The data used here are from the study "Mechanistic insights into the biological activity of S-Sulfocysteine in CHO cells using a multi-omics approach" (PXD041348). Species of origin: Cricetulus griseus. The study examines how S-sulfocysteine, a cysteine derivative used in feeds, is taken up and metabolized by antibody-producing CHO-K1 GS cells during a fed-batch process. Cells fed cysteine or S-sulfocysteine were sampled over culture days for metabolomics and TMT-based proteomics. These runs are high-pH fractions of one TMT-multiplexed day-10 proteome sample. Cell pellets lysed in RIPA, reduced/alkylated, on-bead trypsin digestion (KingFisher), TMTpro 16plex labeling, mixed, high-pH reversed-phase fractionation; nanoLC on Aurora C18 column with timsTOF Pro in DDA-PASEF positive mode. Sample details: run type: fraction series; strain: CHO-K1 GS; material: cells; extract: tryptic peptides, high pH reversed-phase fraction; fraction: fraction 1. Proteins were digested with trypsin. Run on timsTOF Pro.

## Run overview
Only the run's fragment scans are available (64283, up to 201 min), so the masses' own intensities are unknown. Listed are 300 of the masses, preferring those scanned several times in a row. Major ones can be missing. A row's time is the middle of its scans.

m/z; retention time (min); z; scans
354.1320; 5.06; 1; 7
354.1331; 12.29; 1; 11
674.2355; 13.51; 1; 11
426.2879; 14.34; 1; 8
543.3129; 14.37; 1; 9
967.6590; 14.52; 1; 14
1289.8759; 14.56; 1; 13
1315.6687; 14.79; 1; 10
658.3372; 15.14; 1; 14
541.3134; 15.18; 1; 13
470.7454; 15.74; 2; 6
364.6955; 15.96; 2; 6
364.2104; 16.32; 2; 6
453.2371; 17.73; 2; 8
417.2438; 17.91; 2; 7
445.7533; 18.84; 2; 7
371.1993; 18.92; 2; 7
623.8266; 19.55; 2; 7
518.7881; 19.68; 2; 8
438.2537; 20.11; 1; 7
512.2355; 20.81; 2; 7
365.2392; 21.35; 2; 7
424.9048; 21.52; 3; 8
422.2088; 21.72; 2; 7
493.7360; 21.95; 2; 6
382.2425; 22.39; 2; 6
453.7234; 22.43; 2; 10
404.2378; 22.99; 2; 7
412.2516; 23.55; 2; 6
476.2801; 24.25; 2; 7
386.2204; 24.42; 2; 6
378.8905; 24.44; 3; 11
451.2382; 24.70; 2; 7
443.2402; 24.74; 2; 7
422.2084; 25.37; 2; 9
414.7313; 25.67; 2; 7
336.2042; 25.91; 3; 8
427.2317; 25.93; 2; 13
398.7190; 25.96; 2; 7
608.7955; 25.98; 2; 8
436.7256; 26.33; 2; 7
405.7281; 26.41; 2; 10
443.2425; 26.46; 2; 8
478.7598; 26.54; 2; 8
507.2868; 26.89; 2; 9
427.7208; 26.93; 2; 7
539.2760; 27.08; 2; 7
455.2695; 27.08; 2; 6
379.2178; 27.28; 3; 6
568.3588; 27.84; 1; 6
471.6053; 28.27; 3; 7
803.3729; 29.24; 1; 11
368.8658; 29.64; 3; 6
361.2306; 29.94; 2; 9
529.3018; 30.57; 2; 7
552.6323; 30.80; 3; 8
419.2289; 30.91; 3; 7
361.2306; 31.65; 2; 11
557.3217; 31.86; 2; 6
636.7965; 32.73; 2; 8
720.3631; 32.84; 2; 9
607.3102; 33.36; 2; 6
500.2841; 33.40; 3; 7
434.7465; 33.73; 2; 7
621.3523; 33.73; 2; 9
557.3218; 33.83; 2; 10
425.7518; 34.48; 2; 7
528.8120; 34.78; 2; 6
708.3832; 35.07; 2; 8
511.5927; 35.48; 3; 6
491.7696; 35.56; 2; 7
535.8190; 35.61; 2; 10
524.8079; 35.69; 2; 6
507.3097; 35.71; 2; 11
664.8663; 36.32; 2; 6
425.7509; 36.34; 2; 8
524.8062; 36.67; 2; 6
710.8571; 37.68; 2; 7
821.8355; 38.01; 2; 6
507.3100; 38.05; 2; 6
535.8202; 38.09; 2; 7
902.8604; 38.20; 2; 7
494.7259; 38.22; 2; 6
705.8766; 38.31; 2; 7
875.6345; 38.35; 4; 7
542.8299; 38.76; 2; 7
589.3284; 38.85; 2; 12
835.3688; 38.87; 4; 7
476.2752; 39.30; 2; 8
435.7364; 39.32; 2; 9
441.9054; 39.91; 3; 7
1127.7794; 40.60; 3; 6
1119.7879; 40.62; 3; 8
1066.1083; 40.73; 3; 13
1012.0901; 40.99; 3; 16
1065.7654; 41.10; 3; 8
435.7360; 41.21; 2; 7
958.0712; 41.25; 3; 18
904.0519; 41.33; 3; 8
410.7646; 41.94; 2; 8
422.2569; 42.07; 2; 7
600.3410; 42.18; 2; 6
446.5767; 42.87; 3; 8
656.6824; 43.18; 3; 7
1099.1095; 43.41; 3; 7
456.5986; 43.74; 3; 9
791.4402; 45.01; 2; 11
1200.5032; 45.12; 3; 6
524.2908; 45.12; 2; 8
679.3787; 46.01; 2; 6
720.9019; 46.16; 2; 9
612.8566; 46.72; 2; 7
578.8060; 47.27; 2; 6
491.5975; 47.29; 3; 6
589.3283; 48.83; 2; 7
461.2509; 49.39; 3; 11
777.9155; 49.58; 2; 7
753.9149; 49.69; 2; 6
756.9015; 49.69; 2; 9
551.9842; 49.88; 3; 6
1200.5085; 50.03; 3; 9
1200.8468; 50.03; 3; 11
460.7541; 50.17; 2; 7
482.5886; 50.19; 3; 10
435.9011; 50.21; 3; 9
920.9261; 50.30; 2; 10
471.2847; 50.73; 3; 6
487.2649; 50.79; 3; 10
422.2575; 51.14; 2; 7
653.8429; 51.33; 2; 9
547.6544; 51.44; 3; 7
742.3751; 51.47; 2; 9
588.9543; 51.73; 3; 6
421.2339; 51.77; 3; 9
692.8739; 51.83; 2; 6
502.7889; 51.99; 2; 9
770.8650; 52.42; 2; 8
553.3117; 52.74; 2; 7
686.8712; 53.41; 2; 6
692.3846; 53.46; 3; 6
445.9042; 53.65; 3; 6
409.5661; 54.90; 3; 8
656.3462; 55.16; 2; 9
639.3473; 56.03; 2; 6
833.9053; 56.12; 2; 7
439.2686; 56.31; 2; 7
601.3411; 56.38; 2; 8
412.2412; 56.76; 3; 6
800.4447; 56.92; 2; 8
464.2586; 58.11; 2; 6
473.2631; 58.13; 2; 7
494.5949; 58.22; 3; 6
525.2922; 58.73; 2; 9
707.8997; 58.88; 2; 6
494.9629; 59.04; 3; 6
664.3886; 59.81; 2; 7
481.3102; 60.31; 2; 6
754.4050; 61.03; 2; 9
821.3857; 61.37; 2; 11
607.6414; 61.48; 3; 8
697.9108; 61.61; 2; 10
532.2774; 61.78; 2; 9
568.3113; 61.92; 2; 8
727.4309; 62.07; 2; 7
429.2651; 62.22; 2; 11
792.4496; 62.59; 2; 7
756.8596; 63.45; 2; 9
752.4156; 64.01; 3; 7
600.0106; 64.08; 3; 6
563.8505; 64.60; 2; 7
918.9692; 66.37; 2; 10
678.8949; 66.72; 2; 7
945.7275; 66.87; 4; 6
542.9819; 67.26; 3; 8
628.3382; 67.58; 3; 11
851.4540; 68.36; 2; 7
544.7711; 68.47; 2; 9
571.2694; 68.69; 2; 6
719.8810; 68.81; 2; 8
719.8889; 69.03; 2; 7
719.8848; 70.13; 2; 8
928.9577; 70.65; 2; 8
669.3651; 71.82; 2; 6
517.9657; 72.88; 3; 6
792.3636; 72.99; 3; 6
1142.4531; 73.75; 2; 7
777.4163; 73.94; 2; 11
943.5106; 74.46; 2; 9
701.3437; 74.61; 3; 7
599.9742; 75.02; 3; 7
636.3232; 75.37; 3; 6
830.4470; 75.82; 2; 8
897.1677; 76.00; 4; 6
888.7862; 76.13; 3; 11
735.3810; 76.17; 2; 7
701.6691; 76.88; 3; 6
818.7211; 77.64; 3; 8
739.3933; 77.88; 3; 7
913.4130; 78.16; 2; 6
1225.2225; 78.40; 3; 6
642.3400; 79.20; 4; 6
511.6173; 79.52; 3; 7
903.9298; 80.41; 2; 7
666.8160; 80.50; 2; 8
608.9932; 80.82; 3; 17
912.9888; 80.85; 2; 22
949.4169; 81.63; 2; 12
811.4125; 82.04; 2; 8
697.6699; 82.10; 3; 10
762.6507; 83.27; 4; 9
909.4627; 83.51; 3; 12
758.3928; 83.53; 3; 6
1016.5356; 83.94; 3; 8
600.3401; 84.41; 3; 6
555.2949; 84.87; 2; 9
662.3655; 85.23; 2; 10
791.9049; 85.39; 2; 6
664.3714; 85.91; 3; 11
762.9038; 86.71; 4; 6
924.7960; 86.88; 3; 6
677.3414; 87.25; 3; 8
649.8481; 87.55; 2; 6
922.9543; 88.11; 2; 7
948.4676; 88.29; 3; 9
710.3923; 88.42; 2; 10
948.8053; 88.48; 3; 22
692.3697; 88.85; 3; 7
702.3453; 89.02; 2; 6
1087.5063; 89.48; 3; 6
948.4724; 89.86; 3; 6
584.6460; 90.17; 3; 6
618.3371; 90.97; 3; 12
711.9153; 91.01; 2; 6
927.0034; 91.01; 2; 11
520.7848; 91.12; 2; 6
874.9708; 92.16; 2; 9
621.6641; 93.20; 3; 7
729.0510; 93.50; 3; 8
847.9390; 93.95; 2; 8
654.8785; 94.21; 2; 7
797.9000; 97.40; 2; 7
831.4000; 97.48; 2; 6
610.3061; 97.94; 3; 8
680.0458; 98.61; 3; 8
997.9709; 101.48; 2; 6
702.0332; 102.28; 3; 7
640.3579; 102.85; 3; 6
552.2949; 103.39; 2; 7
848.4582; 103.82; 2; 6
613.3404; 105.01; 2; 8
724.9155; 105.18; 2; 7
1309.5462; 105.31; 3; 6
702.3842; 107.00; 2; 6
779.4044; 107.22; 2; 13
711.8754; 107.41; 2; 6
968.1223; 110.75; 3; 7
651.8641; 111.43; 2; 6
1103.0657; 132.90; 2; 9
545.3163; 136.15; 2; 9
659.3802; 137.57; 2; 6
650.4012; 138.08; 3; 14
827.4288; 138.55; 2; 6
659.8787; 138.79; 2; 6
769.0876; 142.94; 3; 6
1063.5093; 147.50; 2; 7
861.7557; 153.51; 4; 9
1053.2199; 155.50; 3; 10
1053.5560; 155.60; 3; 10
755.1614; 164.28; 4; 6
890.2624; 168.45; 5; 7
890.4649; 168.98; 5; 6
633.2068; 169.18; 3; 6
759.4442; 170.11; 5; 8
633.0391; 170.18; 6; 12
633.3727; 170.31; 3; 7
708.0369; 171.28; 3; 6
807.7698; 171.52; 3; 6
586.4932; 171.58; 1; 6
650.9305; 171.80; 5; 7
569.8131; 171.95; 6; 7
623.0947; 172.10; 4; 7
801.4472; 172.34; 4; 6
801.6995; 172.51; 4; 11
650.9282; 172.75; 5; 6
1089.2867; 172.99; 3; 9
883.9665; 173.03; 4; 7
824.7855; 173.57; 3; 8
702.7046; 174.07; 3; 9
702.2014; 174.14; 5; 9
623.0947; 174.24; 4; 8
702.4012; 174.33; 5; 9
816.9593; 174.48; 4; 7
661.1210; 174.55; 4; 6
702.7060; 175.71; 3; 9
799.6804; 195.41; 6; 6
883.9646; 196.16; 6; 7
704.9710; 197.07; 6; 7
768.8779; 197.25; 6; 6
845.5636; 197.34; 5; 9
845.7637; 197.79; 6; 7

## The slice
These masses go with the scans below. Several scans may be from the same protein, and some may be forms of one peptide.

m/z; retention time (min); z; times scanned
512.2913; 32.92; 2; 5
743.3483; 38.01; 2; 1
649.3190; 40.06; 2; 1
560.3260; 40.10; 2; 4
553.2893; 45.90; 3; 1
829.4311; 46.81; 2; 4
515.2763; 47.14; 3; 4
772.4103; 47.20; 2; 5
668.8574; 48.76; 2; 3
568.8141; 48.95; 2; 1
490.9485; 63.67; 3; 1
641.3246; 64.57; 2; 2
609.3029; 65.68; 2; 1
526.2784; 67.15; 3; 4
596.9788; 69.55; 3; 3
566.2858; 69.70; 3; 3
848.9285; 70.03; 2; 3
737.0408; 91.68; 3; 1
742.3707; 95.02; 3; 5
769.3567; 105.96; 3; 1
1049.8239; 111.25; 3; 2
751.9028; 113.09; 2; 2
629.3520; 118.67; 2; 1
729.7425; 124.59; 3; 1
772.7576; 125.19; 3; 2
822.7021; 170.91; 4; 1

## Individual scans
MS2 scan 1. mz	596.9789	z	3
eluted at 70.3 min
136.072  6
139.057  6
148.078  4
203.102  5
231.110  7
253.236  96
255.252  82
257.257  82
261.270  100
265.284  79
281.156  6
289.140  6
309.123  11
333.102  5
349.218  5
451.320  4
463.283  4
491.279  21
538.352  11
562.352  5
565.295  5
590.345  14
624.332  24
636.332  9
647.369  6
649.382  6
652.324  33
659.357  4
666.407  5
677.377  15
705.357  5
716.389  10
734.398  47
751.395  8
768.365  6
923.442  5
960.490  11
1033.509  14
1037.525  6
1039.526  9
Sequence: unassigned

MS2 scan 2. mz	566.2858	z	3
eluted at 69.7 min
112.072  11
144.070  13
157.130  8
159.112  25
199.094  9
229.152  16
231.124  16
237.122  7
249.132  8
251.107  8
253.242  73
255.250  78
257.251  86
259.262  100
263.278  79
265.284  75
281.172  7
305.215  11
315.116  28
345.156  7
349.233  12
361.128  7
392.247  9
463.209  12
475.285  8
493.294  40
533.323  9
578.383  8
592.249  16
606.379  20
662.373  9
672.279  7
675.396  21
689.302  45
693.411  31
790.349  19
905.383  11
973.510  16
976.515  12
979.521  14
Sequence: (+304.21)-STLSVDTPEQC(+57.02)R
Estimated confidence: 0.99
Labelled peaks:
112.072  11 [n/a]
144.070  13 [n/a]
157.130  8 [n/a]
159.112  25 [n/a]
199.094  9 [n/a]
229.152  16 [n/a]
231.124  16 [n/a]
237.122  7 [n/a]
249.132  8 [n/a]
251.107  8 [n/a]
253.242  73 [n/a]
255.250  78 [n/a]
257.251  86 [n/a]
259.262  100 [n/a]
263.278  79 [n/a]
265.284  75 [n/a]
281.172  7 [n/a]
305.215  11 [whole tag]
315.116  28 [n/a]
345.156  7 [y5 2+]
349.233  12 [n/a]
361.128  7 [n/a]
392.247  9 [b1]
463.209  12 [y3]
475.285  8 [b2-H2O]
493.294  40 [b2]
533.323  9 [n/a]
578.383  8 [a3]
592.249  16 [y4]
606.379  20 [b3]
662.373  9 [n/a]
672.279  7 [y5-NH3]
675.396  21 [b4-H2O]
689.302  45 [y5]
693.411  31 [b4]
790.349  19 [y6]
905.383  11 [y7]
973.510  16 [n/a]
976.515  12 [n/a]
979.521  14 [n/a]

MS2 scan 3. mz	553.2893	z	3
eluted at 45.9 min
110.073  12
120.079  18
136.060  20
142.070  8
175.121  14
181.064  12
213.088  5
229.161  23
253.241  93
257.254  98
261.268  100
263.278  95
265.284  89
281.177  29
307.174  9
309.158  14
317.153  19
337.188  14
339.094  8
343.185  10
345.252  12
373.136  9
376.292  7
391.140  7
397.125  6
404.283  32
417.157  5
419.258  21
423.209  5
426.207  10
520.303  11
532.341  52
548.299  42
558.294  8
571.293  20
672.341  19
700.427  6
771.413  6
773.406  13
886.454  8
Sequence: (+304.21)-NEPQNVTGAPGRN
Estimated confidence: 0.90
Labelled peaks:
110.073  12 [n/a]
120.079  18 [n/a]
136.060  20 [n/a]
142.070  8 [n/a]
175.121  14 [n/a]
181.064  12 [n/a]
213.088  5 [n/a]
229.161  23 [n/a]
253.241  93 [n/a]
257.254  98 [n/a]
261.268  100 [n/a]
263.278  95 [n/a]
265.284  89 [n/a]
281.177  29 [n/a]
307.174  9 [n/a]
309.158  14 [n/a]
317.153  19 [n/a]
337.188  14 [n/a]
339.094  8 [n/a]
343.185  10 [n/a]
345.252  12 [n/a]
373.136  9 [n/a]
376.292  7 [n/a]
391.140  7 [n/a]
397.125  6 [n/a]
404.283  32 [n/a]
417.157  5 [n/a]
419.258  21 [b1]
423.209  5 [n/a]
426.207  10 [y4-NH3]
520.303  11 [a2]
532.341  52 [n/a]
548.299  42 [b2]
558.294  8 [n/a]
571.293  20 [y6]
672.341  19 [y7]
700.427  6 [n/a]
771.413  6 [y8]
773.406  13 [b4]
886.454  8 [n/a]

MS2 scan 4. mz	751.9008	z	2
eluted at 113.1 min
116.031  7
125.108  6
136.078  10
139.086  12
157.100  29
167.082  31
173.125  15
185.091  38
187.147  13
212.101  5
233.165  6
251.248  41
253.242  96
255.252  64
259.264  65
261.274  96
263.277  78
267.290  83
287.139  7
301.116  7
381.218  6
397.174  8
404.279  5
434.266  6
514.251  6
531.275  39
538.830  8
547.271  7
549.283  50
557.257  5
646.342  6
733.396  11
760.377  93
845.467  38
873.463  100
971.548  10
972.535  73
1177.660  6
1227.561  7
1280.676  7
Sequence: (+304.21)-EDPNLVPSITN
Estimated confidence: 0.98
Labelled peaks:
116.031  7 [n/a]
125.108  6 [n/a]
136.078  10 [n/a]
139.086  12 [n/a]
157.100  29 [n/a]
167.082  31 [n/a]
173.125  15 [n/a]
185.091  38 [n/a]
187.147  13 [n/a]
212.101  5 [n/a]
233.165  6 [n/a]
251.248  41 [n/a]
253.242  96 [n/a]
255.252  64 [n/a]
259.264  65 [n/a]
261.274  96 [n/a]
263.277  78 [n/a]
267.290  83 [n/a]
287.139  7 [n/a]
301.116  7 [n/a]
381.218  6 [n/a]
397.174  8 [n/a]
404.279  5 [n/a]
434.266  6 [n/a]
514.251  6 [y5-NH3]
531.275  39 [y5]
538.830  8 [n/a]
547.271  7 [n/a]
549.283  50 [b2]
557.257  5 [n/a]
646.342  6 [b3]
733.396  11 [n/a]
760.377  93 [b4]
845.467  38 [a5]
873.463  100 [b5]
971.548  10 [n/a]
972.535  73 [b6]
1177.660  6 [n/a]
1227.561  7 [n/a]
1280.676  7 [n/a]

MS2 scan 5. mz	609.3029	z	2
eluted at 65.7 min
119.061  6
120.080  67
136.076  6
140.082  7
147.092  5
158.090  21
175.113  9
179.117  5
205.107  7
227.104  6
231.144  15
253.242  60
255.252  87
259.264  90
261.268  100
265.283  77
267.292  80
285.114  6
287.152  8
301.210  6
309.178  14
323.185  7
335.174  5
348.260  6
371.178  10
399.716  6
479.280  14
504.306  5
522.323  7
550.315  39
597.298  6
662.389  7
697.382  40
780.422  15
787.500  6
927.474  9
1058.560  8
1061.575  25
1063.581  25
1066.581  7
Sequence: (+304.21)-SSAFTEASN
Estimated confidence: 0.95
Labelled peaks:
119.061  6 [n/a]
120.080  67 [imm. F]
136.076  6 [n/a]
140.082  7 [n/a]
147.092  5 [n/a]
158.090  21 [n/a]
175.113  9 [n/a]
179.117  5 [n/a]
205.107  7 [n/a]
227.104  6 [n/a]
231.144  15 [n/a]
253.242  60 [n/a]
255.252  87 [n/a]
259.264  90 [n/a]
261.268  100 [n/a]
265.283  77 [n/a]
267.292  80 [n/a]
285.114  6 [n/a]
287.152  8 [n/a]
301.210  6 [n/a]
309.178  14 [n/a]
323.185  7 [n/a]
335.174  5 [n/a]
348.260  6 [n/a]
371.178  10 [n/a]
399.716  6 [n/a]
479.280  14 [b2]
504.306  5 [n/a]
522.323  7 [a3]
550.315  39 [b3]
597.298  6 [n/a]
662.389  7 [n/a]
697.382  40 [b4]
780.422  15 [b5-H2O]
787.500  6 [n/a]
927.474  9 [b6]
1058.560  8 [n/a]
1061.575  25 [n/a]
1063.581  25 [n/a]
1066.581  7 [n/a]

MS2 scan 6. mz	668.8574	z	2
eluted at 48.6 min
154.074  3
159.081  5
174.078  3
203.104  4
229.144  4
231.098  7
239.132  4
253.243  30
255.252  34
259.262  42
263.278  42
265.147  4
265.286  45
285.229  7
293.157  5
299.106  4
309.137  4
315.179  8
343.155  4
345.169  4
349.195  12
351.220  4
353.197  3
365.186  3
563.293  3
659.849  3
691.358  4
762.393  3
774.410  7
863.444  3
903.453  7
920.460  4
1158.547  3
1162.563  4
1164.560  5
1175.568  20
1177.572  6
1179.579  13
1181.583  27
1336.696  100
Sequence: (+304.21)-EEQATGLER
Estimated confidence: 0.85
Close rivals: anything else (0.15)
Labelled peaks:
154.074  3 [n/a]
159.081  5 [n/a]
174.078  3 [n/a]
203.104  4 [n/a]
229.144  4 [n/a]
231.098  7 [n/a]
239.132  4 [n/a]
253.243  30 [n/a]
255.252  34 [n/a]
259.262  42 [n/a]
263.278  42 [n/a]
265.147  4 [n/a]
265.286  45 [n/a]
285.229  7 [n/a]
293.157  5 [n/a]
299.106  4 [n/a]
309.137  4 [n/a]
315.179  8 [n/a]
343.155  4 [n/a]
345.169  4 [n/a]
349.195  12 [n/a]
351.220  4 [n/a]
353.197  3 [n/a]
365.186  3 [n/a]
563.293  3 [b2]
659.849  3 [precursor-H2O 2+]
691.358  4 [b3]
762.393  3 [b4]
774.410  7 [y7]
863.444  3 [b5]
903.453  7 [y8]
920.460  4 [b6]
1158.547  3 [n/a]
1162.563  4 [n/a]
1164.560  5 [n/a]
1175.568  20 [n/a]
1177.572  6 [n/a]
1179.579  13 [n/a]
1181.583  27 [n/a]
1336.696  100 [precursor]

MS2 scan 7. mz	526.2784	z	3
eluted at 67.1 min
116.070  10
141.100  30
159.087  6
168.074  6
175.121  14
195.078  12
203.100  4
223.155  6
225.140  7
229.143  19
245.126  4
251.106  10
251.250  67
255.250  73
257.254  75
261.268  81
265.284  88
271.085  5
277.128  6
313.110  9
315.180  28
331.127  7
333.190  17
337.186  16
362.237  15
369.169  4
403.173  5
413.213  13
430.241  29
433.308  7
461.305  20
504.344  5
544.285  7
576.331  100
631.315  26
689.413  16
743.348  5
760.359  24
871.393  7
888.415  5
Sequence: (+304.21)-GVDLQESNPASR
Estimated confidence: 0.99
Labelled peaks:
116.070  10 [n/a]
141.100  30 [n/a]
159.087  6 [n/a]
168.074  6 [n/a]
175.121  14 [y1]
195.078  12 [n/a]
203.100  4 [n/a]
223.155  6 [n/a]
225.140  7 [n/a]
229.143  19 [n/a]
245.126  4 [y2-NH3]
251.106  10 [n/a]
251.250  67 [n/a]
255.250  73 [n/a]
257.254  75 [n/a]
261.268  81 [n/a]
265.284  88 [n/a]
271.085  5 [n/a]
277.128  6 [n/a]
313.110  9 [n/a]
315.180  28 [y3-H2O]
331.127  7 [int(ESN)]
333.190  17 [y3]
337.186  16 [n/a]
362.237  15 [b1]
369.169  4 [n/a]
403.173  5 [n/a]
413.213  13 [y4-NH3]
430.241  29 [y4]
433.308  7 [a2]
461.305  20 [b2]
504.344  5 [n/a]
544.285  7 [y5]
576.331  100 [b3]
631.315  26 [y6]
689.413  16 [b4]
743.348  5 [n/a]
760.359  24 [y7]
871.393  7 [y8-NH3]
888.415  5 [y8]

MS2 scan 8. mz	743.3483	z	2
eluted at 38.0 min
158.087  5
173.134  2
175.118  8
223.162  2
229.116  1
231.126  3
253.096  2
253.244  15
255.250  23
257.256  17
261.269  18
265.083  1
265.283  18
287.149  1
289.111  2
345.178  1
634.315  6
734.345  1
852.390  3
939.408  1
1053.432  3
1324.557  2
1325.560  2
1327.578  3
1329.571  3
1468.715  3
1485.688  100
Sequence: (+304.21)-QC(+57.02)GSDSLSGDR
Estimated confidence: 0.85
Close rivals: anything else (0.15)
Labelled peaks:
158.087  5 [n/a]
173.134  2 [n/a]
175.118  8 [y1]
223.162  2 [n/a]
229.116  1 [n/a]
231.126  3 [n/a]
253.096  2 [n/a]
253.244  15 [n/a]
255.250  23 [n/a]
257.256  17 [n/a]
261.269  18 [n/a]
265.083  1 [n/a]
265.283  18 [n/a]
287.149  1 [n/a]
289.111  2 [n/a]
345.178  1 [n/a]
634.315  6 [y6]
734.345  1 [precursor-H2O 2+]
852.390  3 [b5]
939.408  1 [b6]
1053.432  3 [y10]
1324.557  2 [n/a]
1325.560  2 [n/a]
1327.578  3 [n/a]
1329.571  3 [n/a]
1468.715  3 [n/a]
1485.688  100 [precursor]

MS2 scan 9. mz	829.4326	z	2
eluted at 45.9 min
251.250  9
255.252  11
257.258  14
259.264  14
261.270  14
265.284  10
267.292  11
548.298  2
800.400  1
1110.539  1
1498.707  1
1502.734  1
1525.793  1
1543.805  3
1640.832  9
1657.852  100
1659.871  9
Sequence: (+304.21)-NEPQNVTGAPGRN
Estimated confidence: 0.60
Close rivals: anything else (0.40)
Labelled peaks:
251.250  9 [n/a]
255.252  11 [n/a]
257.258  14 [n/a]
259.264  14 [n/a]
261.270  14 [n/a]
265.284  10 [n/a]
267.292  11 [n/a]
548.298  2 [b2]
800.400  1 [n/a]
1110.539  1 [n/a]
1498.707  1 [n/a]
1502.734  1 [n/a]
1525.793  1 [b12]
1543.805  3 [n/a]
1640.832  9 [n/a]
1657.852  100 [precursor]
1659.871  9 [n/a]

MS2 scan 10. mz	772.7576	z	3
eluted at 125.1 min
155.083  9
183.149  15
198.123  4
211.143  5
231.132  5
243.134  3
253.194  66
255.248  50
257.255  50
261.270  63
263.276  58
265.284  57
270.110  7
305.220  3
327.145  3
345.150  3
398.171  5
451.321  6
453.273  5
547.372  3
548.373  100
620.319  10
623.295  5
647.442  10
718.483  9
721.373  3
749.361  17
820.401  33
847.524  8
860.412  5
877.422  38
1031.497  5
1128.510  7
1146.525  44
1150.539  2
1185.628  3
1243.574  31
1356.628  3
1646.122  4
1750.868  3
Sequence: (+304.21)-EGEEAGPGDPLLEAVPK(+304.21)
Estimated confidence: 0.99
Labelled peaks:
155.083  9 [int(GP)]
183.149  15 [int(PL-CO)]
198.123  4 [n/a]
211.143  5 [int(PL)]
231.132  5 [n/a]
243.134  3 [int(LE)]
253.194  66 [n/a]
255.248  50 [n/a]
257.255  50 [n/a]
261.270  63 [n/a]
263.276  58 [n/a]
265.284  57 [n/a]
270.110  7 [int(PGD)]
305.220  3 [n/a]
327.145  3 [n/a]
345.150  3 [n/a]
398.171  5 [n/a]
451.321  6 [y1]
453.273  5 [int(PLLE)]
547.372  3 [n/a]
548.373  100 [y2]
620.319  10 [b3]
623.295  5 [n/a]
647.442  10 [y3]
718.483  9 [y4]
721.373  3 [a4]
749.361  17 [b4]
820.401  33 [b5]
847.524  8 [y5]
860.412  5 [n/a]
877.422  38 [b6]
1031.497  5 [b8]
1128.510  7 [b9-H2O]
1146.525  44 [b9]
1150.539  2 [n/a]
1185.628  3 [n/a]
1243.574  31 [b10]
1356.628  3 [n/a]
1646.122  4 [n/a]
1750.868  3 [b15-H2O]

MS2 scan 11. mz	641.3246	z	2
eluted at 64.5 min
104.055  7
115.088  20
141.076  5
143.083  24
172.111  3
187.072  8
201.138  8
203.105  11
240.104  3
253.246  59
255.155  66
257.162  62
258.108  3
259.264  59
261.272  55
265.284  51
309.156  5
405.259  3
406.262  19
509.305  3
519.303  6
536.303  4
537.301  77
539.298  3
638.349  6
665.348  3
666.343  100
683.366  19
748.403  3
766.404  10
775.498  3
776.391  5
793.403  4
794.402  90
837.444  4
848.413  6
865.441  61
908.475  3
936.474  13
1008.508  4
Sequence: (+304.21)-TMEQAAAAAN
Estimated confidence: 0.98
Labelled peaks:
104.055  7 [n/a]
115.088  20 [n/a]
141.076  5 [n/a]
143.083  24 [int(AA)]
172.111  3 [n/a]
187.072  8 [y2-NH3]
201.138  8 [n/a]
203.105  11 [n/a]
240.104  3 [n/a]
253.246  59 [n/a]
255.155  66 [n/a]
257.162  62 [n/a]
258.108  3 [y3-NH3]
259.264  59 [n/a]
261.272  55 [n/a]
265.284  51 [n/a]
309.156  5 [n/a]
405.259  3 [n/a]
406.262  19 [b1]
509.305  3 [a2]
519.303  6 [n/a]
536.303  4 [n/a]
537.301  77 [b2]
539.298  3 [n/a]
638.349  6 [a3]
665.348  3 [n/a]
666.343  100 [b3]
683.366  19 [n/a]
748.403  3 [n/a]
766.404  10 [a4]
775.498  3 [n/a]
776.391  5 [b4-H2O]
793.403  4 [n/a]
794.402  90 [b4]
837.444  4 [a5]
848.413  6 [b5-NH3]
865.441  61 [b5]
908.475  3 [a6]
936.474  13 [b6]
1008.508  4 [n/a]

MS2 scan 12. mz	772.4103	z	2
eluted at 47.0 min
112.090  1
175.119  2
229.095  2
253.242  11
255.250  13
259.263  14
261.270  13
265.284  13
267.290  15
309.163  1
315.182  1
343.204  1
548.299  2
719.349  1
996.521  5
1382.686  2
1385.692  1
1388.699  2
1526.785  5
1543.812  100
Sequence: (+304.21)-NEPQNVTGAPGR
Estimated confidence: 0.60
Close rivals: anything else (0.40)
Labelled peaks:
112.090  1 [n/a]
175.119  2 [y1]
229.095  2 [n/a]
253.242  11 [n/a]
255.250  13 [n/a]
259.263  14 [n/a]
261.270  13 [n/a]
265.284  13 [n/a]
267.290  15 [n/a]
309.163  1 [n/a]
315.182  1 [n/a]
343.204  1 [n/a]
548.299  2 [b2]
719.349  1 [n/a]
996.521  5 [y10]
1382.686  2 [n/a]
1385.692  1 [n/a]
1388.699  2 [n/a]
1526.785  5 [n/a]
1543.812  100 [precursor]

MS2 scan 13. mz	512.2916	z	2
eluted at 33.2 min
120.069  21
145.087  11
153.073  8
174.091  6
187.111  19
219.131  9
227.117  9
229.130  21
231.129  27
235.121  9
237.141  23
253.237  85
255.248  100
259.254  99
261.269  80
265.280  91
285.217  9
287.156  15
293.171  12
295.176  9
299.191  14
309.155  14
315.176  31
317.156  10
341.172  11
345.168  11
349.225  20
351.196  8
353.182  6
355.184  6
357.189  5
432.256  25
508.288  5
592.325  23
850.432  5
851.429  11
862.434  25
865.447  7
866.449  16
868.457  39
Sequence: none found

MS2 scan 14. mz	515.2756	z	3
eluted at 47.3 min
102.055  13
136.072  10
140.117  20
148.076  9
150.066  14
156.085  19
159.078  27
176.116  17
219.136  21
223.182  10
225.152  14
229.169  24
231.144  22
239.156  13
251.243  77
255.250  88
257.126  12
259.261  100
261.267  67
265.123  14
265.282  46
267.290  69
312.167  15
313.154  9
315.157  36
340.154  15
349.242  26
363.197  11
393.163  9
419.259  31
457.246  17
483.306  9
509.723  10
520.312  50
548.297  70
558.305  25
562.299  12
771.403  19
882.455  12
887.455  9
Against scan 3, this peptide measures about 114.04 Da lighter. Recurring here: scan 3's b1 and b2. Moved by the same mass: scan 3's y6 to 457.246 (y5 here), y7 to 558.305 (y6 here).
Sequence: (+304.21)-NEPQNVTGAPGR
Estimated confidence: 0.99
Labelled peaks:
102.055  13 [imm. E]
136.072  10 [n/a]
140.117  20 [n/a]
148.076  9 [n/a]
150.066  14 [n/a]
156.085  19 [n/a]
159.078  27 [n/a]
176.116  17 [n/a]
219.136  21 [n/a]
223.182  10 [n/a]
225.152  14 [n/a]
229.169  24 [n/a]
231.144  22 [n/a]
239.156  13 [n/a]
251.243  77 [n/a]
255.250  88 [n/a]
257.126  12 [n/a]
259.261  100 [n/a]
261.267  67 [n/a]
265.123  14 [n/a]
265.282  46 [n/a]
267.290  69 [n/a]
312.167  15 [y3-NH3]
313.154  9 [n/a]
315.157  36 [n/a]
340.154  15 [n/a]
349.242  26 [n/a]
363.197  11 [n/a]
393.163  9 [n/a]
419.259  31 [b1]
457.246  17 [y5]
483.306  9 [n/a]
509.723  10 [n/a]
520.312  50 [a2]
548.297  70 [b2]
558.305  25 [y6]
562.299  12 [n/a]
771.403  19 [y8]
882.455  12 [y9-NH3]
887.455  9 [b5]

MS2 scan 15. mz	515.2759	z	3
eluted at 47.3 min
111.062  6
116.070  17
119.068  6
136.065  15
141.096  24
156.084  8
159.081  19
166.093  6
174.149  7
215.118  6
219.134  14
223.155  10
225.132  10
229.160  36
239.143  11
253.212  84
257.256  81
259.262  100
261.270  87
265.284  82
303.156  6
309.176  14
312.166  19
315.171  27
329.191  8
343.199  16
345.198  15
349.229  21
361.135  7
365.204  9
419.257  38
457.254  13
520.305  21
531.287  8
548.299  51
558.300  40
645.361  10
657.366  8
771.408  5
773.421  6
The same precursor as scan 14 and at about the same time. Recurring here: scan 14's b1, b2, y5, y6 and y8.
Sequence: (+304.21)-NEPQNVTGAPGR
Estimated confidence: 0.99
Labelled peaks:
111.062  6 [n/a]
116.070  17 [n/a]
119.068  6 [n/a]
136.065  15 [n/a]
141.096  24 [n/a]
156.084  8 [n/a]
159.081  19 [n/a]
166.093  6 [n/a]
174.149  7 [n/a]
215.118  6 [y2-NH3]
219.134  14 [n/a]
223.155  10 [n/a]
225.132  10 [n/a]
229.160  36 [n/a]
239.143  11 [n/a]
253.212  84 [n/a]
257.256  81 [n/a]
259.262  100 [n/a]
261.270  87 [n/a]
265.284  82 [n/a]
303.156  6 [n/a]
309.176  14 [n/a]
312.166  19 [y3-NH3]
315.171  27 [n/a]
329.191  8 [y3]
343.199  16 [n/a]
345.198  15 [n/a]
349.229  21 [n/a]
361.135  7 [n/a]
365.204  9 [n/a]
419.257  38 [b1]
457.254  13 [y5]
520.305  21 [a2]
531.287  8 [n/a]
548.299  51 [b2]
558.300  40 [y6]
645.361  10 [b3]
657.366  8 [y7]
771.408  5 [y8]
773.421  6 [b4]

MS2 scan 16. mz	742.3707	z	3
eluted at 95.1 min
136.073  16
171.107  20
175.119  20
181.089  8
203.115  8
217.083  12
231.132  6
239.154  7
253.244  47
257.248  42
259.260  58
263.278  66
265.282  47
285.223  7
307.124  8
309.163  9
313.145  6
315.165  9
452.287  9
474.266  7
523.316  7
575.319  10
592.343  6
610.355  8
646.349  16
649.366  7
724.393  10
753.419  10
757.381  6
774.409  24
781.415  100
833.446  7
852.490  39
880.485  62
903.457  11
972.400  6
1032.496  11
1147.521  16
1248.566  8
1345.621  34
Sequence: (+304.21)-FASGGGVPTDEEQATGLER
Estimated confidence: 0.99
Labelled peaks:
136.073  16 [n/a]
171.107  20 [n/a]
175.119  20 [y1]
181.089  8 [n/a]
203.115  8 [n/a]
217.083  12 [int(TD)]
231.132  6 [n/a]
239.154  7 [n/a]
253.244  47 [n/a]
257.248  42 [n/a]
259.260  58 [n/a]
263.278  66 [n/a]
265.282  47 [n/a]
285.223  7 [n/a]
307.124  8 [n/a]
309.163  9 [n/a]
313.145  6 [n/a]
315.165  9 [y6-NH3 2+]
452.287  9 [b1]
474.266  7 [y4]
523.316  7 [b2]
575.319  10 [y5]
592.343  6 [b3-H2O]
610.355  8 [b3]
646.349  16 [y6]
649.366  7 [b4-H2O]
724.393  10 [b5]
753.419  10 [a6]
757.381  6 [y7-NH3]
774.409  24 [y7]
781.415  100 [b6]
833.446  7 [n/a]
852.490  39 [a7]
880.485  62 [b7]
903.457  11 [y8]
972.400  6 [n/a]
1032.496  11 [y9]
1147.521  16 [y10]
1248.566  8 [y11]
1345.621  34 [y12]

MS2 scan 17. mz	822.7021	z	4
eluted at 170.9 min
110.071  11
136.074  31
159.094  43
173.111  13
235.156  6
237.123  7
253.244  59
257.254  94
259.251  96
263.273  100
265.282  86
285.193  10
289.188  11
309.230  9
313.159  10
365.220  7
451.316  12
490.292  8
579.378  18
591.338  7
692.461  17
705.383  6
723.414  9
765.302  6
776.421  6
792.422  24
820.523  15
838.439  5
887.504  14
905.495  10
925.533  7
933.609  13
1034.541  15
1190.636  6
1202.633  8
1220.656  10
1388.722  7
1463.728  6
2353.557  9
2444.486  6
Sequence: (+304.21)-ANTNSLEVSWGAVATADSYLLQLQK(+304.21)
Estimated confidence: 0.99
Labelled peaks:
110.071  11 [n/a]
136.074  31 [imm. Y]
159.094  43 [imm. W]
173.111  13 [n/a]
235.156  6 [n/a]
237.123  7 [n/a]
253.244  59 [n/a]
257.254  94 [n/a]
259.251  96 [n/a]
263.273  100 [n/a]
265.282  86 [n/a]
285.193  10 [n/a]
289.188  11 [n/a]
309.230  9 [n/a]
313.159  10 [n/a]
365.220  7 [n/a]
451.316  12 [y1]
490.292  8 [b2]
579.378  18 [y2]
591.338  7 [b3]
692.461  17 [y3]
705.383  6 [b4]
723.414  9 [n/a]
765.302  6 [n/a]
776.421  6 [n/a]
792.422  24 [b5]
820.523  15 [y4]
838.439  5 [n/a]
887.504  14 [b6-H2O]
905.495  10 [b6]
925.533  7 [n/a]
933.609  13 [y5]
1034.541  15 [b7]
1190.636  6 [n/a]
1202.633  8 [b9-H2O]
1220.656  10 [b9]
1388.722  7 [b10-H2O]
1463.728  6 [b11]
2353.557  9 [n/a]
2444.486  6 [n/a]

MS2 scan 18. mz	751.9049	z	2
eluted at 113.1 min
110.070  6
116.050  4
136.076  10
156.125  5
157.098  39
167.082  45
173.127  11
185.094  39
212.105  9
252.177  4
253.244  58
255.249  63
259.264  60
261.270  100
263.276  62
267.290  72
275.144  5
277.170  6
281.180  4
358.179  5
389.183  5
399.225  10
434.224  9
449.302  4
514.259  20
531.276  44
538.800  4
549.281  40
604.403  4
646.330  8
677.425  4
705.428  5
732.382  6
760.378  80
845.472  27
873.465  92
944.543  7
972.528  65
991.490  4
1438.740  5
Same precursor as scan 4 and at about the same time. The peaks in common include scan 4's b2, b3, b4, b5, b6 and y5.
Sequence: (+304.21)-EDPNLVPSITN
Estimated confidence: 0.99
Labelled peaks:
110.070  6 [n/a]
116.050  4 [n/a]
136.076  10 [n/a]
156.125  5 [n/a]
157.098  39 [n/a]
167.082  45 [n/a]
173.127  11 [n/a]
185.094  39 [n/a]
212.105  9 [n/a]
252.177  4 [n/a]
253.244  58 [n/a]
255.249  63 [n/a]
259.264  60 [n/a]
261.270  100 [n/a]
263.276  62 [n/a]
267.290  72 [n/a]
275.144  5 [n/a]
277.170  6 [n/a]
281.180  4 [n/a]
358.179  5 [n/a]
389.183  5 [n/a]
399.225  10 [int(PSIT)]
434.224  9 [y4]
449.302  4 [n/a]
514.259  20 [n/a]
531.276  44 [y5]
538.800  4 [n/a]
549.281  40 [b2]
604.403  4 [n/a]
646.330  8 [b3]
677.425  4 [n/a]
705.428  5 [n/a]
732.382  6 [a4]
760.378  80 [b4]
845.472  27 [a5]
873.465  92 [b5]
944.543  7 [n/a]
972.528  65 [b6]
991.490  4 [n/a]
1438.740  5 [n/a]

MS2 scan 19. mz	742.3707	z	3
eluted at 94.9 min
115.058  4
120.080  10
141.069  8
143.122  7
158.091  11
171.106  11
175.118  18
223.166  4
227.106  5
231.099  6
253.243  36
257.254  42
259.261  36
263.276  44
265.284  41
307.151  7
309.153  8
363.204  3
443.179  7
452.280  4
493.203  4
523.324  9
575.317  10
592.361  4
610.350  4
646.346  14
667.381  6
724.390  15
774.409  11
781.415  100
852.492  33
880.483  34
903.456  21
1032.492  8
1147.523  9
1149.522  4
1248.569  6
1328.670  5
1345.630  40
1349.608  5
Same precursor as scan 16 and at about the same time. Recurring here: that scan's y5, y6, y7, y8, y9, y10, y11 and y12.
Sequence: (+304.21)-FASGGGVPTDEEQATGLER
Estimated confidence: 0.99
Labelled peaks:
115.058  4 [n/a]
120.080  10 [imm. F]
141.069  8 [n/a]
143.122  7 [n/a]
158.091  11 [y1-NH3]
171.106  11 [n/a]
175.118  18 [y1]
223.166  4 [n/a]
227.106  5 [n/a]
231.099  6 [n/a]
253.243  36 [n/a]
257.254  42 [n/a]
259.261  36 [n/a]
263.276  44 [n/a]
265.284  41 [n/a]
307.151  7 [n/a]
309.153  8 [n/a]
363.204  3 [n/a]
443.179  7 [int(PTDE)]
452.280  4 [b1]
493.203  4 [n/a]
523.324  9 [b2]
575.317  10 [y5]
592.361  4 [n/a]
610.350  4 [b3]
646.346  14 [y6]
667.381  6 [b4]
724.390  15 [b5]
774.409  11 [y7]
781.415  100 [b6]
852.492  33 [a7]
880.483  34 [b7]
903.456  21 [y8]
1032.492  8 [y9]
1147.523  9 [y10]
1149.522  4 [n/a]
1248.569  6 [y11]
1328.670  5 [n/a]
1345.630  40 [y12]
1349.608  5 [n/a]

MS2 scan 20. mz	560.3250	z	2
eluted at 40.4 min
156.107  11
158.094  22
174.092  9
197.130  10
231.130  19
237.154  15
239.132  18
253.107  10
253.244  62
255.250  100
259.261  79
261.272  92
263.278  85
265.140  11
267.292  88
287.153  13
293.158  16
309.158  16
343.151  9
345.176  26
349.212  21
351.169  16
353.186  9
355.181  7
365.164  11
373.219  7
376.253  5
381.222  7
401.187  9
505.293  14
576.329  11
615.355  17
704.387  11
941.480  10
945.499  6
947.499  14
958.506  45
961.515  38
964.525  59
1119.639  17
Sequence: (+304.21)-AEAQQLR
Estimated confidence: 0.90
Labelled peaks:
156.107  11 [n/a]
158.094  22 [y1-NH3]
174.092  9 [n/a]
197.130  10 [n/a]
231.130  19 [n/a]
237.154  15 [n/a]
239.132  18 [n/a]
253.107  10 [n/a]
253.244  62 [n/a]
255.250  100 [n/a]
259.261  79 [n/a]
261.272  92 [n/a]
263.278  85 [n/a]
265.140  11 [n/a]
267.292  88 [n/a]
287.153  13 [n/a]
293.158  16 [n/a]
309.158  16 [n/a]
343.151  9 [n/a]
345.176  26 [n/a]
349.212  21 [n/a]
351.169  16 [n/a]
353.186  9 [n/a]
355.181  7 [n/a]
365.164  11 [n/a]
373.219  7 [n/a]
376.253  5 [b1]
381.222  7 [n/a]
401.187  9 [n/a]
505.293  14 [b2]
576.329  11 [b3]
615.355  17 [y5]
704.387  11 [b4]
941.480  10 [n/a]
945.499  6 [n/a]
947.499  14 [n/a]
958.506  45 [n/a]
961.515  38 [n/a]
964.525  59 [n/a]
1119.639  17 [precursor]

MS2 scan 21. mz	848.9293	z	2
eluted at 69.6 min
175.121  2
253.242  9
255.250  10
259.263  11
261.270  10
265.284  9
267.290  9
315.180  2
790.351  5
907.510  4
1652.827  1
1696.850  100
Sequence: (+304.21)-STLSVDTPEQC(+57.02)R
Estimated confidence: 0.60
Close rivals: anything else (0.40)
Labelled peaks:
175.121  2 [y1]
253.242  9 [n/a]
255.250  10 [n/a]
259.263  11 [n/a]
261.270  10 [n/a]
265.284  9 [n/a]
267.290  9 [n/a]
315.180  2 [n/a]
790.351  5 [y6]
907.510  4 [b6]
1652.827  1 [n/a]
1696.850  100 [precursor]

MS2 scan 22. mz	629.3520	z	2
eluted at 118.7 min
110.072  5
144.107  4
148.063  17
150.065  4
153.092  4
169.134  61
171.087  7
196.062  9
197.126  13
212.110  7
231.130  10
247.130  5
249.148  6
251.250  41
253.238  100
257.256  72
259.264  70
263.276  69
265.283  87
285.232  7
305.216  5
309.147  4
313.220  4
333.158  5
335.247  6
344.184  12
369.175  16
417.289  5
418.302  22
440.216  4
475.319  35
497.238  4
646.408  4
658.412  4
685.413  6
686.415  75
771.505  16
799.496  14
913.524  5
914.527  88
Sequence: (+304.21)-LGPGGLDPVE
Estimated confidence: 0.99
Labelled peaks:
110.072  5 [n/a]
144.107  4 [n/a]
148.063  17 [y1]
150.065  4 [n/a]
153.092  4 [n/a]
169.134  61 [n/a]
171.087  7 [n/a]
196.062  9 [n/a]
197.126  13 [n/a]
212.110  7 [n/a]
231.130  10 [n/a]
247.130  5 [y2]
249.148  6 [n/a]
251.250  41 [n/a]
253.238  100 [n/a]
257.256  72 [n/a]
259.264  70 [n/a]
263.276  69 [n/a]
265.283  87 [n/a]
285.232  7 [n/a]
305.216  5 [whole tag]
309.147  4 [n/a]
313.220  4 [n/a]
333.158  5 [n/a]
335.247  6 [n/a]
344.184  12 [y3]
369.175  16 [n/a]
417.289  5 [n/a]
418.302  22 [b1]
440.216  4 [int(PGGLD)]
475.319  35 [b2]
497.238  4 [n/a]
646.408  4 [n/a]
658.412  4 [n/a]
685.413  6 [n/a]
686.415  75 [b5]
771.505  16 [a6]
799.496  14 [b6]
913.524  5 [n/a]
914.527  88 [b7]

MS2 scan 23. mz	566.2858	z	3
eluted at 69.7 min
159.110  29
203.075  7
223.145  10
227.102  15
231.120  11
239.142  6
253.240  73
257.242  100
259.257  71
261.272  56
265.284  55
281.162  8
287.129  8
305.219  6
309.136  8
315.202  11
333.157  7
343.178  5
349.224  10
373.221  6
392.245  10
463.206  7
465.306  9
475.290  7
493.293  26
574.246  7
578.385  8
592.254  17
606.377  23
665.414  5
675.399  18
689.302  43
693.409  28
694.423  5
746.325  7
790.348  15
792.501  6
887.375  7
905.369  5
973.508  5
Same precursor as scan 2 and at about the same time. The peaks in common include that scan's b2, b3, b4, y3, y4, y5, y6 and y7.
Sequence: (+304.21)-STLSVDTPEQC(+57.02)R
Estimated confidence: 0.99
Labelled peaks:
159.110  29 [n/a]
203.075  7 [n/a]
223.145  10 [n/a]
227.102  15 [n/a]
231.120  11 [n/a]
239.142  6 [n/a]
253.240  73 [n/a]
257.242  100 [n/a]
259.257  71 [n/a]
261.272  56 [n/a]
265.284  55 [n/a]
281.162  8 [n/a]
287.129  8 [n/a]
305.219  6 [n/a]
309.136  8 [n/a]
315.202  11 [n/a]
333.157  7 [n/a]
343.178  5 [n/a]
349.224  10 [n/a]
373.221  6 [n/a]
392.245  10 [b1]
463.206  7 [y3]
465.306  9 [n/a]
475.290  7 [n/a]
493.293  26 [b2]
574.246  7 [n/a]
578.385  8 [a3]
592.254  17 [y4]
606.377  23 [b3]
665.414  5 [a4]
675.399  18 [b4-H2O]
689.302  43 [y5]
693.409  28 [b4]
694.423  5 [n/a]
746.325  7 [n/a]
790.348  15 [y6]
792.501  6 [n/a]
887.375  7 [n/a]
905.369  5 [y7]
973.508  5 [n/a]

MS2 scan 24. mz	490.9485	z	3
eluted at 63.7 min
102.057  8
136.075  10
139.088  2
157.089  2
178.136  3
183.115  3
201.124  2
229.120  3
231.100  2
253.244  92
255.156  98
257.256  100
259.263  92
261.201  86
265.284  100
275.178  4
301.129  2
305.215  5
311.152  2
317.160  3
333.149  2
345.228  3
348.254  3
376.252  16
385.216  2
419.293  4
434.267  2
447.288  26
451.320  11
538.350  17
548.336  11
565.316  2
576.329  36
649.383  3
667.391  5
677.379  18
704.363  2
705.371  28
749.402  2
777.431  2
Sequence: (+304.21)-AAEEVESK(+304.21)
Estimated confidence: 0.99
Labelled peaks:
102.057  8 [n/a]
136.075  10 [n/a]
139.088  2 [n/a]
157.089  2 [n/a]
178.136  3 [n/a]
183.115  3 [n/a]
201.124  2 [n/a]
229.120  3 [n/a]
231.100  2 [n/a]
253.244  92 [n/a]
255.156  98 [n/a]
257.256  100 [n/a]
259.263  92 [n/a]
261.201  86 [n/a]
265.284  100 [n/a]
275.178  4 [n/a]
301.129  2 [n/a]
305.215  5 [whole tag]
311.152  2 [n/a]
317.160  3 [n/a]
333.149  2 [n/a]
345.228  3 [n/a]
348.254  3 [a1]
376.252  16 [b1]
385.216  2 [n/a]
419.293  4 [a2]
434.267  2 [n/a]
447.288  26 [b2]
451.320  11 [y1]
538.350  17 [y2]
548.336  11 [a3]
565.316  2 [n/a]
576.329  36 [b3]
649.383  3 [y3-H2O]
667.391  5 [y3]
677.379  18 [a4]
704.363  2 [n/a]
705.371  28 [b4]
749.402  2 [n/a]
777.431  2 [n/a]

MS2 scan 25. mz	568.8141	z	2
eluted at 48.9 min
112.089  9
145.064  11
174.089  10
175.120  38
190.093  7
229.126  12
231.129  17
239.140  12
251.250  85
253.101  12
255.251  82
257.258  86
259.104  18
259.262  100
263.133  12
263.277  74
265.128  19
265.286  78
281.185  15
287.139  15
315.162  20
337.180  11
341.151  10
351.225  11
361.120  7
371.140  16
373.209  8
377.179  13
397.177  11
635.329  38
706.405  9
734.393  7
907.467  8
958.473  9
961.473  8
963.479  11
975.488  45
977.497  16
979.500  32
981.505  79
Sequence: (+304.21)-SENVIDR
Estimated confidence: 0.40
Close rivals: anything else (0.60)
Labelled peaks:
112.089  9 [n/a]
145.064  11 [n/a]
174.089  10 [n/a]
175.120  38 [y1]
190.093  7 [n/a]
229.126  12 [n/a]
231.129  17 [n/a]
239.140  12 [n/a]
251.250  85 [n/a]
253.101  12 [n/a]
255.251  82 [n/a]
257.258  86 [n/a]
259.104  18 [n/a]
259.262  100 [n/a]
263.133  12 [n/a]
263.277  74 [n/a]
265.128  19 [n/a]
265.286  78 [n/a]
281.185  15 [n/a]
287.139  15 [n/a]
315.162  20 [n/a]
337.180  11 [n/a]
341.151  10 [n/a]
351.225  11 [n/a]
361.120  7 [n/a]
371.140  16 [n/a]
373.209  8 [n/a]
377.179  13 [n/a]
397.177  11 [n/a]
635.329  38 [b3]
706.405  9 [a4]
734.393  7 [b4]
907.467  8 [n/a]
958.473  9 [n/a]
961.473  8 [n/a]
963.479  11 [n/a]
975.488  45 [n/a]
977.497  16 [n/a]
979.500  32 [n/a]
981.505  79 [n/a]

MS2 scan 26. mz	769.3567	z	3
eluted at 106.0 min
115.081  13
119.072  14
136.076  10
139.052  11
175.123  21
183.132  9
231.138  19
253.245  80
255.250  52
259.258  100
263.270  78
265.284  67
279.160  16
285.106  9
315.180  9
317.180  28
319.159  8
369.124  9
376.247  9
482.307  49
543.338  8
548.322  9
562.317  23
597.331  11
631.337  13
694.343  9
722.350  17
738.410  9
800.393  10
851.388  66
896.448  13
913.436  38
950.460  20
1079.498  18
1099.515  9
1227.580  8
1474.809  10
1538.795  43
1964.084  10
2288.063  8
Sequence: (+304.21)-AADC(+57.02)EVEQWNSDDPIPR
Estimated confidence: 0.99
Labelled peaks:
115.081  13 [n/a]
119.072  14 [n/a]
136.076  10 [n/a]
139.052  11 [n/a]
175.123  21 [n/a]
183.132  9 [n/a]
231.138  19 [n/a]
253.245  80 [n/a]
255.250  52 [n/a]
259.258  100 [n/a]
263.270  78 [n/a]
265.284  67 [n/a]
279.160  16 [n/a]
285.106  9 [n/a]
315.180  9 [n/a]
317.180  28 [n/a]
319.159  8 [n/a]
369.124  9 [n/a]
376.247  9 [b1]
482.307  49 [y4]
543.338  8 [n/a]
548.322  9 [n/a]
562.317  23 [b3]
597.331  11 [y5]
631.337  13 [n/a]
694.343  9 [y6-H2O]
722.350  17 [b4]
738.410  9 [n/a]
800.393  10 [n/a]
851.388  66 [b5]
896.448  13 [n/a]
913.436  38 [y8]
950.460  20 [b6]
1079.498  18 [b7]
1099.515  9 [y9]
1227.580  8 [y10]
1474.809  10 [n/a]
1538.795  43 [n/a]
1964.084  10 [n/a]
2288.063  8 [n/a]

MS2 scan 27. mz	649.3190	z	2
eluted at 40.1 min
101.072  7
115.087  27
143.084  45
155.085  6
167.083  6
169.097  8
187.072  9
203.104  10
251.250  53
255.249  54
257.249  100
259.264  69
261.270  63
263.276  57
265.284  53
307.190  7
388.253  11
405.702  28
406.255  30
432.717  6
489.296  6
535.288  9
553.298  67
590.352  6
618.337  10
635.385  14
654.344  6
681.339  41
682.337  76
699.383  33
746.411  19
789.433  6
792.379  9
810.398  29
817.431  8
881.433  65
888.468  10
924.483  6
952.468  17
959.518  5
Relative to scan 11, the neutral mass is about 15.99 Da heavier. Recurring here: that scan's b1. Shifted by that mass: scan 11's b2 to 553.298, b3 to 682.337, b4 to 810.398, b5 to 881.433, b6 to 952.468.
Sequence: (+304.21)-TM(+15.99)EQAAAAAN
Estimated confidence: 0.99
Labelled peaks:
101.072  7 [imm. Q]
115.087  27 [n/a]
143.084  45 [n/a]
155.085  6 [n/a]
167.083  6 [n/a]
169.097  8 [n/a]
187.072  9 [y2-NH3]
203.104  10 [n/a]
251.250  53 [n/a]
255.249  54 [n/a]
257.249  100 [n/a]
259.264  69 [n/a]
261.270  63 [n/a]
263.276  57 [n/a]
265.284  53 [n/a]
307.190  7 [n/a]
388.253  11 [n/a]
405.702  28 [n/a]
406.255  30 [b1]
432.717  6 [n/a]
489.296  6 [b2-CH4SO]
535.288  9 [b2-H2O]
553.298  67 [b2]
590.352  6 [n/a]
618.337  10 [b3-CH4SO]
635.385  14 [n/a]
654.344  6 [a3]
681.339  41 [n/a]
682.337  76 [b3]
699.383  33 [n/a]
746.411  19 [n/a]
789.433  6 [n/a]
792.379  9 [b4-H2O]
810.398  29 [b4]
817.431  8 [b5-CH4SO]
881.433  65 [b5]
888.468  10 [b6-CH4SO]
924.483  6 [n/a]
952.468  17 [b6]
959.518  5 [n/a]

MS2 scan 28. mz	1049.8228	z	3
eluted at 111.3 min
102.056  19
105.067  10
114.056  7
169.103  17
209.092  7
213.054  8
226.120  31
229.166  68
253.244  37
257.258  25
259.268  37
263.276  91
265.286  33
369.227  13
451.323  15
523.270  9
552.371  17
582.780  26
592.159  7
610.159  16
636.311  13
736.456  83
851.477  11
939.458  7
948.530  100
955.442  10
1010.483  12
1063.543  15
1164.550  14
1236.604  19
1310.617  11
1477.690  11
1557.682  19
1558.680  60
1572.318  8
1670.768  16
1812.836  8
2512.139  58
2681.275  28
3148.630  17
Sequence: (+42.01)-AEPQPAPSGLTDEAAISC(+57.02)C(+57.02)SDPDPSTK(+304.21)
Estimated confidence: 0.99
Labelled peaks:
102.056  19 [imm. E]
105.067  10 [n/a]
114.056  7 [b1]
169.103  17 [n/a]
209.092  7 [n/a]
213.054  8 [n/a]
226.120  31 [int(PQ)]
229.166  68 [n/a]
253.244  37 [n/a]
257.258  25 [n/a]
259.268  37 [n/a]
263.276  91 [n/a]
265.286  33 [n/a]
369.227  13 [n/a]
451.323  15 [y1]
523.270  9 [y7-H2O 2+]
552.371  17 [y2]
582.780  26 [n/a]
592.159  7 [n/a]
610.159  16 [n/a]
636.311  13 [b6]
736.456  83 [y4]
851.477  11 [y5]
939.458  7 [n/a]
948.530  100 [y6]
955.442  10 [n/a]
1010.483  12 [n/a]
1063.543  15 [y7]
1164.550  14 [y19 2+]
1236.604  19 [n/a]
1310.617  11 [y9]
1477.690  11 [b15]
1557.682  19 [y11]
1558.680  60 [n/a]
1572.318  8 [n/a]
1670.768  16 [y12]
1812.836  8 [y14]
2512.139  58 [y21]
2681.275  28 [n/a]
3148.630  17 [n/a]

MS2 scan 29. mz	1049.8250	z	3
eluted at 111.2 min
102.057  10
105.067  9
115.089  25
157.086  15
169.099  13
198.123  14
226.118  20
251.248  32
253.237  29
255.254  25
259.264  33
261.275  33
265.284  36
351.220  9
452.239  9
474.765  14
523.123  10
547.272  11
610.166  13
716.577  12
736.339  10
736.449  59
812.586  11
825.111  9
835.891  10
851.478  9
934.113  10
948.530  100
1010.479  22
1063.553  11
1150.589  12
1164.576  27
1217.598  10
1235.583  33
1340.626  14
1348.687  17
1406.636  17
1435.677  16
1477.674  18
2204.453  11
Same precursor as scan 28 and at about the same time. Shared peaks include scan 28's b15, y4, y5, y6 and y7.
Sequence: (+42.01)-AEPQPAPSGLTDEAAISC(+57.02)C(+57.02)SDPDPSTK(+304.21)
Estimated confidence: 0.90
Labelled peaks:
102.057  10 [n/a]
105.067  9 [n/a]
115.089  25 [n/a]
157.086  15 [n/a]
169.099  13 [n/a]
198.123  14 [n/a]
226.118  20 [n/a]
251.248  32 [n/a]
253.237  29 [n/a]
255.254  25 [n/a]
259.264  33 [n/a]
261.275  33 [n/a]
265.284  36 [n/a]
351.220  9 [n/a]
452.239  9 [n/a]
474.765  14 [y6 2+]
523.123  10 [int(C(+57.02)C(+57.02)SD)]
547.272  11 [n/a]
610.166  13 [n/a]
716.577  12 [n/a]
736.339  10 [n/a]
736.449  59 [y4]
812.586  11 [n/a]
825.111  9 [n/a]
835.891  10 [y12 2+]
851.478  9 [y5]
934.113  10 [n/a]
948.530  100 [y6]
1010.479  22 [n/a]
1063.553  11 [y7]
1150.589  12 [y8]
1164.576  27 [n/a]
1217.598  10 [n/a]
1235.583  33 [n/a]
1340.626  14 [y23 2+]
1348.687  17 [n/a]
1406.636  17 [b14]
1435.677  16 [n/a]
1477.674  18 [b15]
2204.453  11 [n/a]

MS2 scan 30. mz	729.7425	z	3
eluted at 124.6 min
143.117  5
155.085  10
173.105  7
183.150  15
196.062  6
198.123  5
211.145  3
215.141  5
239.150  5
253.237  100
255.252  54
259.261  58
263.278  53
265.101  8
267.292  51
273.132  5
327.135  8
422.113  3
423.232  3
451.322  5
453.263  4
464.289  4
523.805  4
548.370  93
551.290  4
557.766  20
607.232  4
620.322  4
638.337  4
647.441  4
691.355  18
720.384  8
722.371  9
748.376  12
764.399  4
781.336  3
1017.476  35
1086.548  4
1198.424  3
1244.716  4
Compared with scan 10, this peptide measures about 129.05 Da lighter. The peaks in common include scan 10's y1, y2 and y3. Shifted by that mass: scan 10's b4 to 620.322 (b3 here), b5 to 691.355 (b4 here), b6 to 748.376 (b5 here), b9 to 1017.476 (b8 here).
Sequence: (+304.21)-GEEAGPGDPLLEAVPK(+304.21)
Estimated confidence: 0.90
Labelled peaks:
143.117  5 [n/a]
155.085  10 [n/a]
173.105  7 [n/a]
183.150  15 [n/a]
196.062  6 [n/a]
198.123  5 [n/a]
211.145  3 [n/a]
215.141  5 [n/a]
239.150  5 [n/a]
253.237  100 [n/a]
255.252  54 [n/a]
259.261  58 [n/a]
263.278  53 [n/a]
265.101  8 [n/a]
267.292  51 [n/a]
273.132  5 [n/a]
327.135  8 [n/a]
422.113  3 [n/a]
423.232  3 [n/a]
451.322  5 [y1]
453.263  4 [n/a]
464.289  4 [n/a]
523.805  4 [n/a]
548.370  93 [y2]
551.290  4 [n/a]
557.766  20 [n/a]
607.232  4 [n/a]
620.322  4 [b3]
638.337  4 [n/a]
647.441  4 [y3]
691.355  18 [b4]
720.384  8 [a5]
722.371  9 [n/a]
748.376  12 [b5]
764.399  4 [n/a]
781.336  3 [n/a]
1017.476  35 [b8]
1086.548  4 [n/a]
1198.424  3 [n/a]
1244.716  4 [n/a]

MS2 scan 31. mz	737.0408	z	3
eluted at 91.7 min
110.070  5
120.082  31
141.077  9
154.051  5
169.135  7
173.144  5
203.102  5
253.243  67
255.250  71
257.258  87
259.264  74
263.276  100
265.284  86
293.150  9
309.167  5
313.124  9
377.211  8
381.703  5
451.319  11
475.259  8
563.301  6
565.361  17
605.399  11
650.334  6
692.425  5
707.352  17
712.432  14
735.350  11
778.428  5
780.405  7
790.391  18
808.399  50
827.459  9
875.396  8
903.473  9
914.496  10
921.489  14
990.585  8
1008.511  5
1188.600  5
Sequence: (+304.21)-EESGTLSSEASDFNK(+304.21)
Estimated confidence: 0.99
Labelled peaks:
110.070  5 [n/a]
120.082  31 [imm. F]
141.077  9 [n/a]
154.051  5 [n/a]
169.135  7 [n/a]
173.144  5 [n/a]
203.102  5 [n/a]
253.243  67 [n/a]
255.250  71 [n/a]
257.258  87 [n/a]
259.264  74 [n/a]
263.276  100 [n/a]
265.284  86 [n/a]
293.150  9 [n/a]
309.167  5 [n/a]
313.124  9 [n/a]
377.211  8 [n/a]
381.703  5 [n/a]
451.319  11 [y1]
475.259  8 [n/a]
563.301  6 [b2]
565.361  17 [y2]
605.399  11 [n/a]
650.334  6 [b3]
692.425  5 [n/a]
707.352  17 [b4]
712.432  14 [y3]
735.350  11 [n/a]
778.428  5 [n/a]
780.405  7 [y12 2+]
790.391  18 [b5-H2O]
808.399  50 [b5]
827.459  9 [y4]
875.396  8 [n/a]
903.473  9 [b6-H2O]
914.496  10 [y5]
921.489  14 [b6]
990.585  8 [n/a]
1008.511  5 [b7]
1188.600  5 [n/a]

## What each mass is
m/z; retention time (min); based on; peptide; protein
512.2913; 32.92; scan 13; no label; -
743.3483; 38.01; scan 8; (+304.21)-QC(+57.02)GSDSLSGDR; Hdac1
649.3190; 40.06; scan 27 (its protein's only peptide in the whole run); (+304.21)-TM(+15.99)EQAAAAAN; Snrpb2 (rests on one peptide)
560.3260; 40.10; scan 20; (+304.21)-AEAQQLR; Cdc37
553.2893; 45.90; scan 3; (+304.21)-NEPQNVTGAPGRN; Rab5c
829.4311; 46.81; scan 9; (+304.21)-NEPQNVTGAPGRN (uncertain); Rab5c, if the peptide is right
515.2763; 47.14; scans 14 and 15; (+304.21)-NEPQNVTGAPGR; Rab5c
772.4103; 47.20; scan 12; (+304.21)-NEPQNVTGAPGR (uncertain); Rab5c, if the peptide is right
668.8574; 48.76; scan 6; (+304.21)-EEQATGLER; Cytochrome c oxidase subunit 5B, mitochondrial (G3H1Q7)
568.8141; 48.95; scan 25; (+304.21)-SENVIDR (only a guess); Chchd3, if the peptide is right
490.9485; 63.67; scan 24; (+304.21)-AAEEVESK(+304.21); Chchd3
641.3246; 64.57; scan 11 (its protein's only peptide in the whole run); (+304.21)-TMEQAAAAAN; Snrpb2 (rests on one peptide)
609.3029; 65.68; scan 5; (+304.21)-SSAFTEASN; Ccdc186
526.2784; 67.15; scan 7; (+304.21)-GVDLQESNPASR; Rab5c
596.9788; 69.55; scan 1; no label; -
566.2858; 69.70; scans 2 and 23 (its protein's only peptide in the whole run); (+304.21)-STLSVDTPEQC(+57.02)R; Gemin5 (rests on one peptide)
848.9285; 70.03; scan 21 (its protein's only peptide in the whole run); (+304.21)-STLSVDTPEQC(+57.02)R (uncertain); Gemin5, if the peptide is right (rests on one peptide)
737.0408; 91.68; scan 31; (+304.21)-EESGTLSSEASDFNK(+304.21); Ccdc186
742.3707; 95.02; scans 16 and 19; (+304.21)-FASGGGVPTDEEQATGLER; Cytochrome c oxidase subunit 5B, mitochondrial (G3H1Q7)
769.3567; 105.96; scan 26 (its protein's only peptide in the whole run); (+304.21)-AADC(+57.02)EVEQWNSDDPIPR; Grhpr (rests on one peptide)
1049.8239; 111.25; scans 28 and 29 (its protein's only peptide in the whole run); (+42.01)-AEPQPAPSGLTDEAAISC(+57.02)C(+57.02)SDPDPSTK(+304.21); Glo1 (rests on one peptide)
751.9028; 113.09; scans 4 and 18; (+304.21)-EDPNLVPSITN; Cytochrome c oxidase subunit 5B, mitochondrial (G3H1Q7)
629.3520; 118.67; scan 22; (+304.21)-LGPGGLDPVE; Cdc37
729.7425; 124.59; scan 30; (+304.21)-GEEAGPGDPLLEAVPK(+304.21); Cdc37
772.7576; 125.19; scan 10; (+304.21)-EGEEAGPGDPLLEAVPK(+304.21); Cdc37
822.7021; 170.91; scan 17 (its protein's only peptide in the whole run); (+304.21)-ANTNSLEVSWGAVATADSYLLQLQK(+304.21); Host cell factor 1 (A0A061HY31) (rests on one peptide)

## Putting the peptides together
- Scans 3, 7, 14 and 15: 3 peptides of small monomeric GTPase (Rab5c, G3HLW5). These scans cover residues 185-197 and 199-210 of its 216 residues. Scans 9 and 12 may belong here too.
- Scans 4, 6, 16, 18 and 19: 3 peptides of Cytochrome c oxidase subunit 5B, mitochondrial (LOC100768321, G3H1Q7). These scans cover residues 31-49 and 75-85 of its 129 residues.
- Scans 5 and 31: 2 peptides of Coiled-coil domain-containing protein 186 (Ccdc186, A0A9J7FL24). These scans cover residues 142-150 and 827-841 of its 918 residues.
- Scans 10, 20, 22 and 30: 4 peptides of Hsp90 co-chaperone Cdc37 (Cdc37, A0A9J7GWX8). These scans cover residues 87-93, 337-346 and 403-419 of its 428 residues.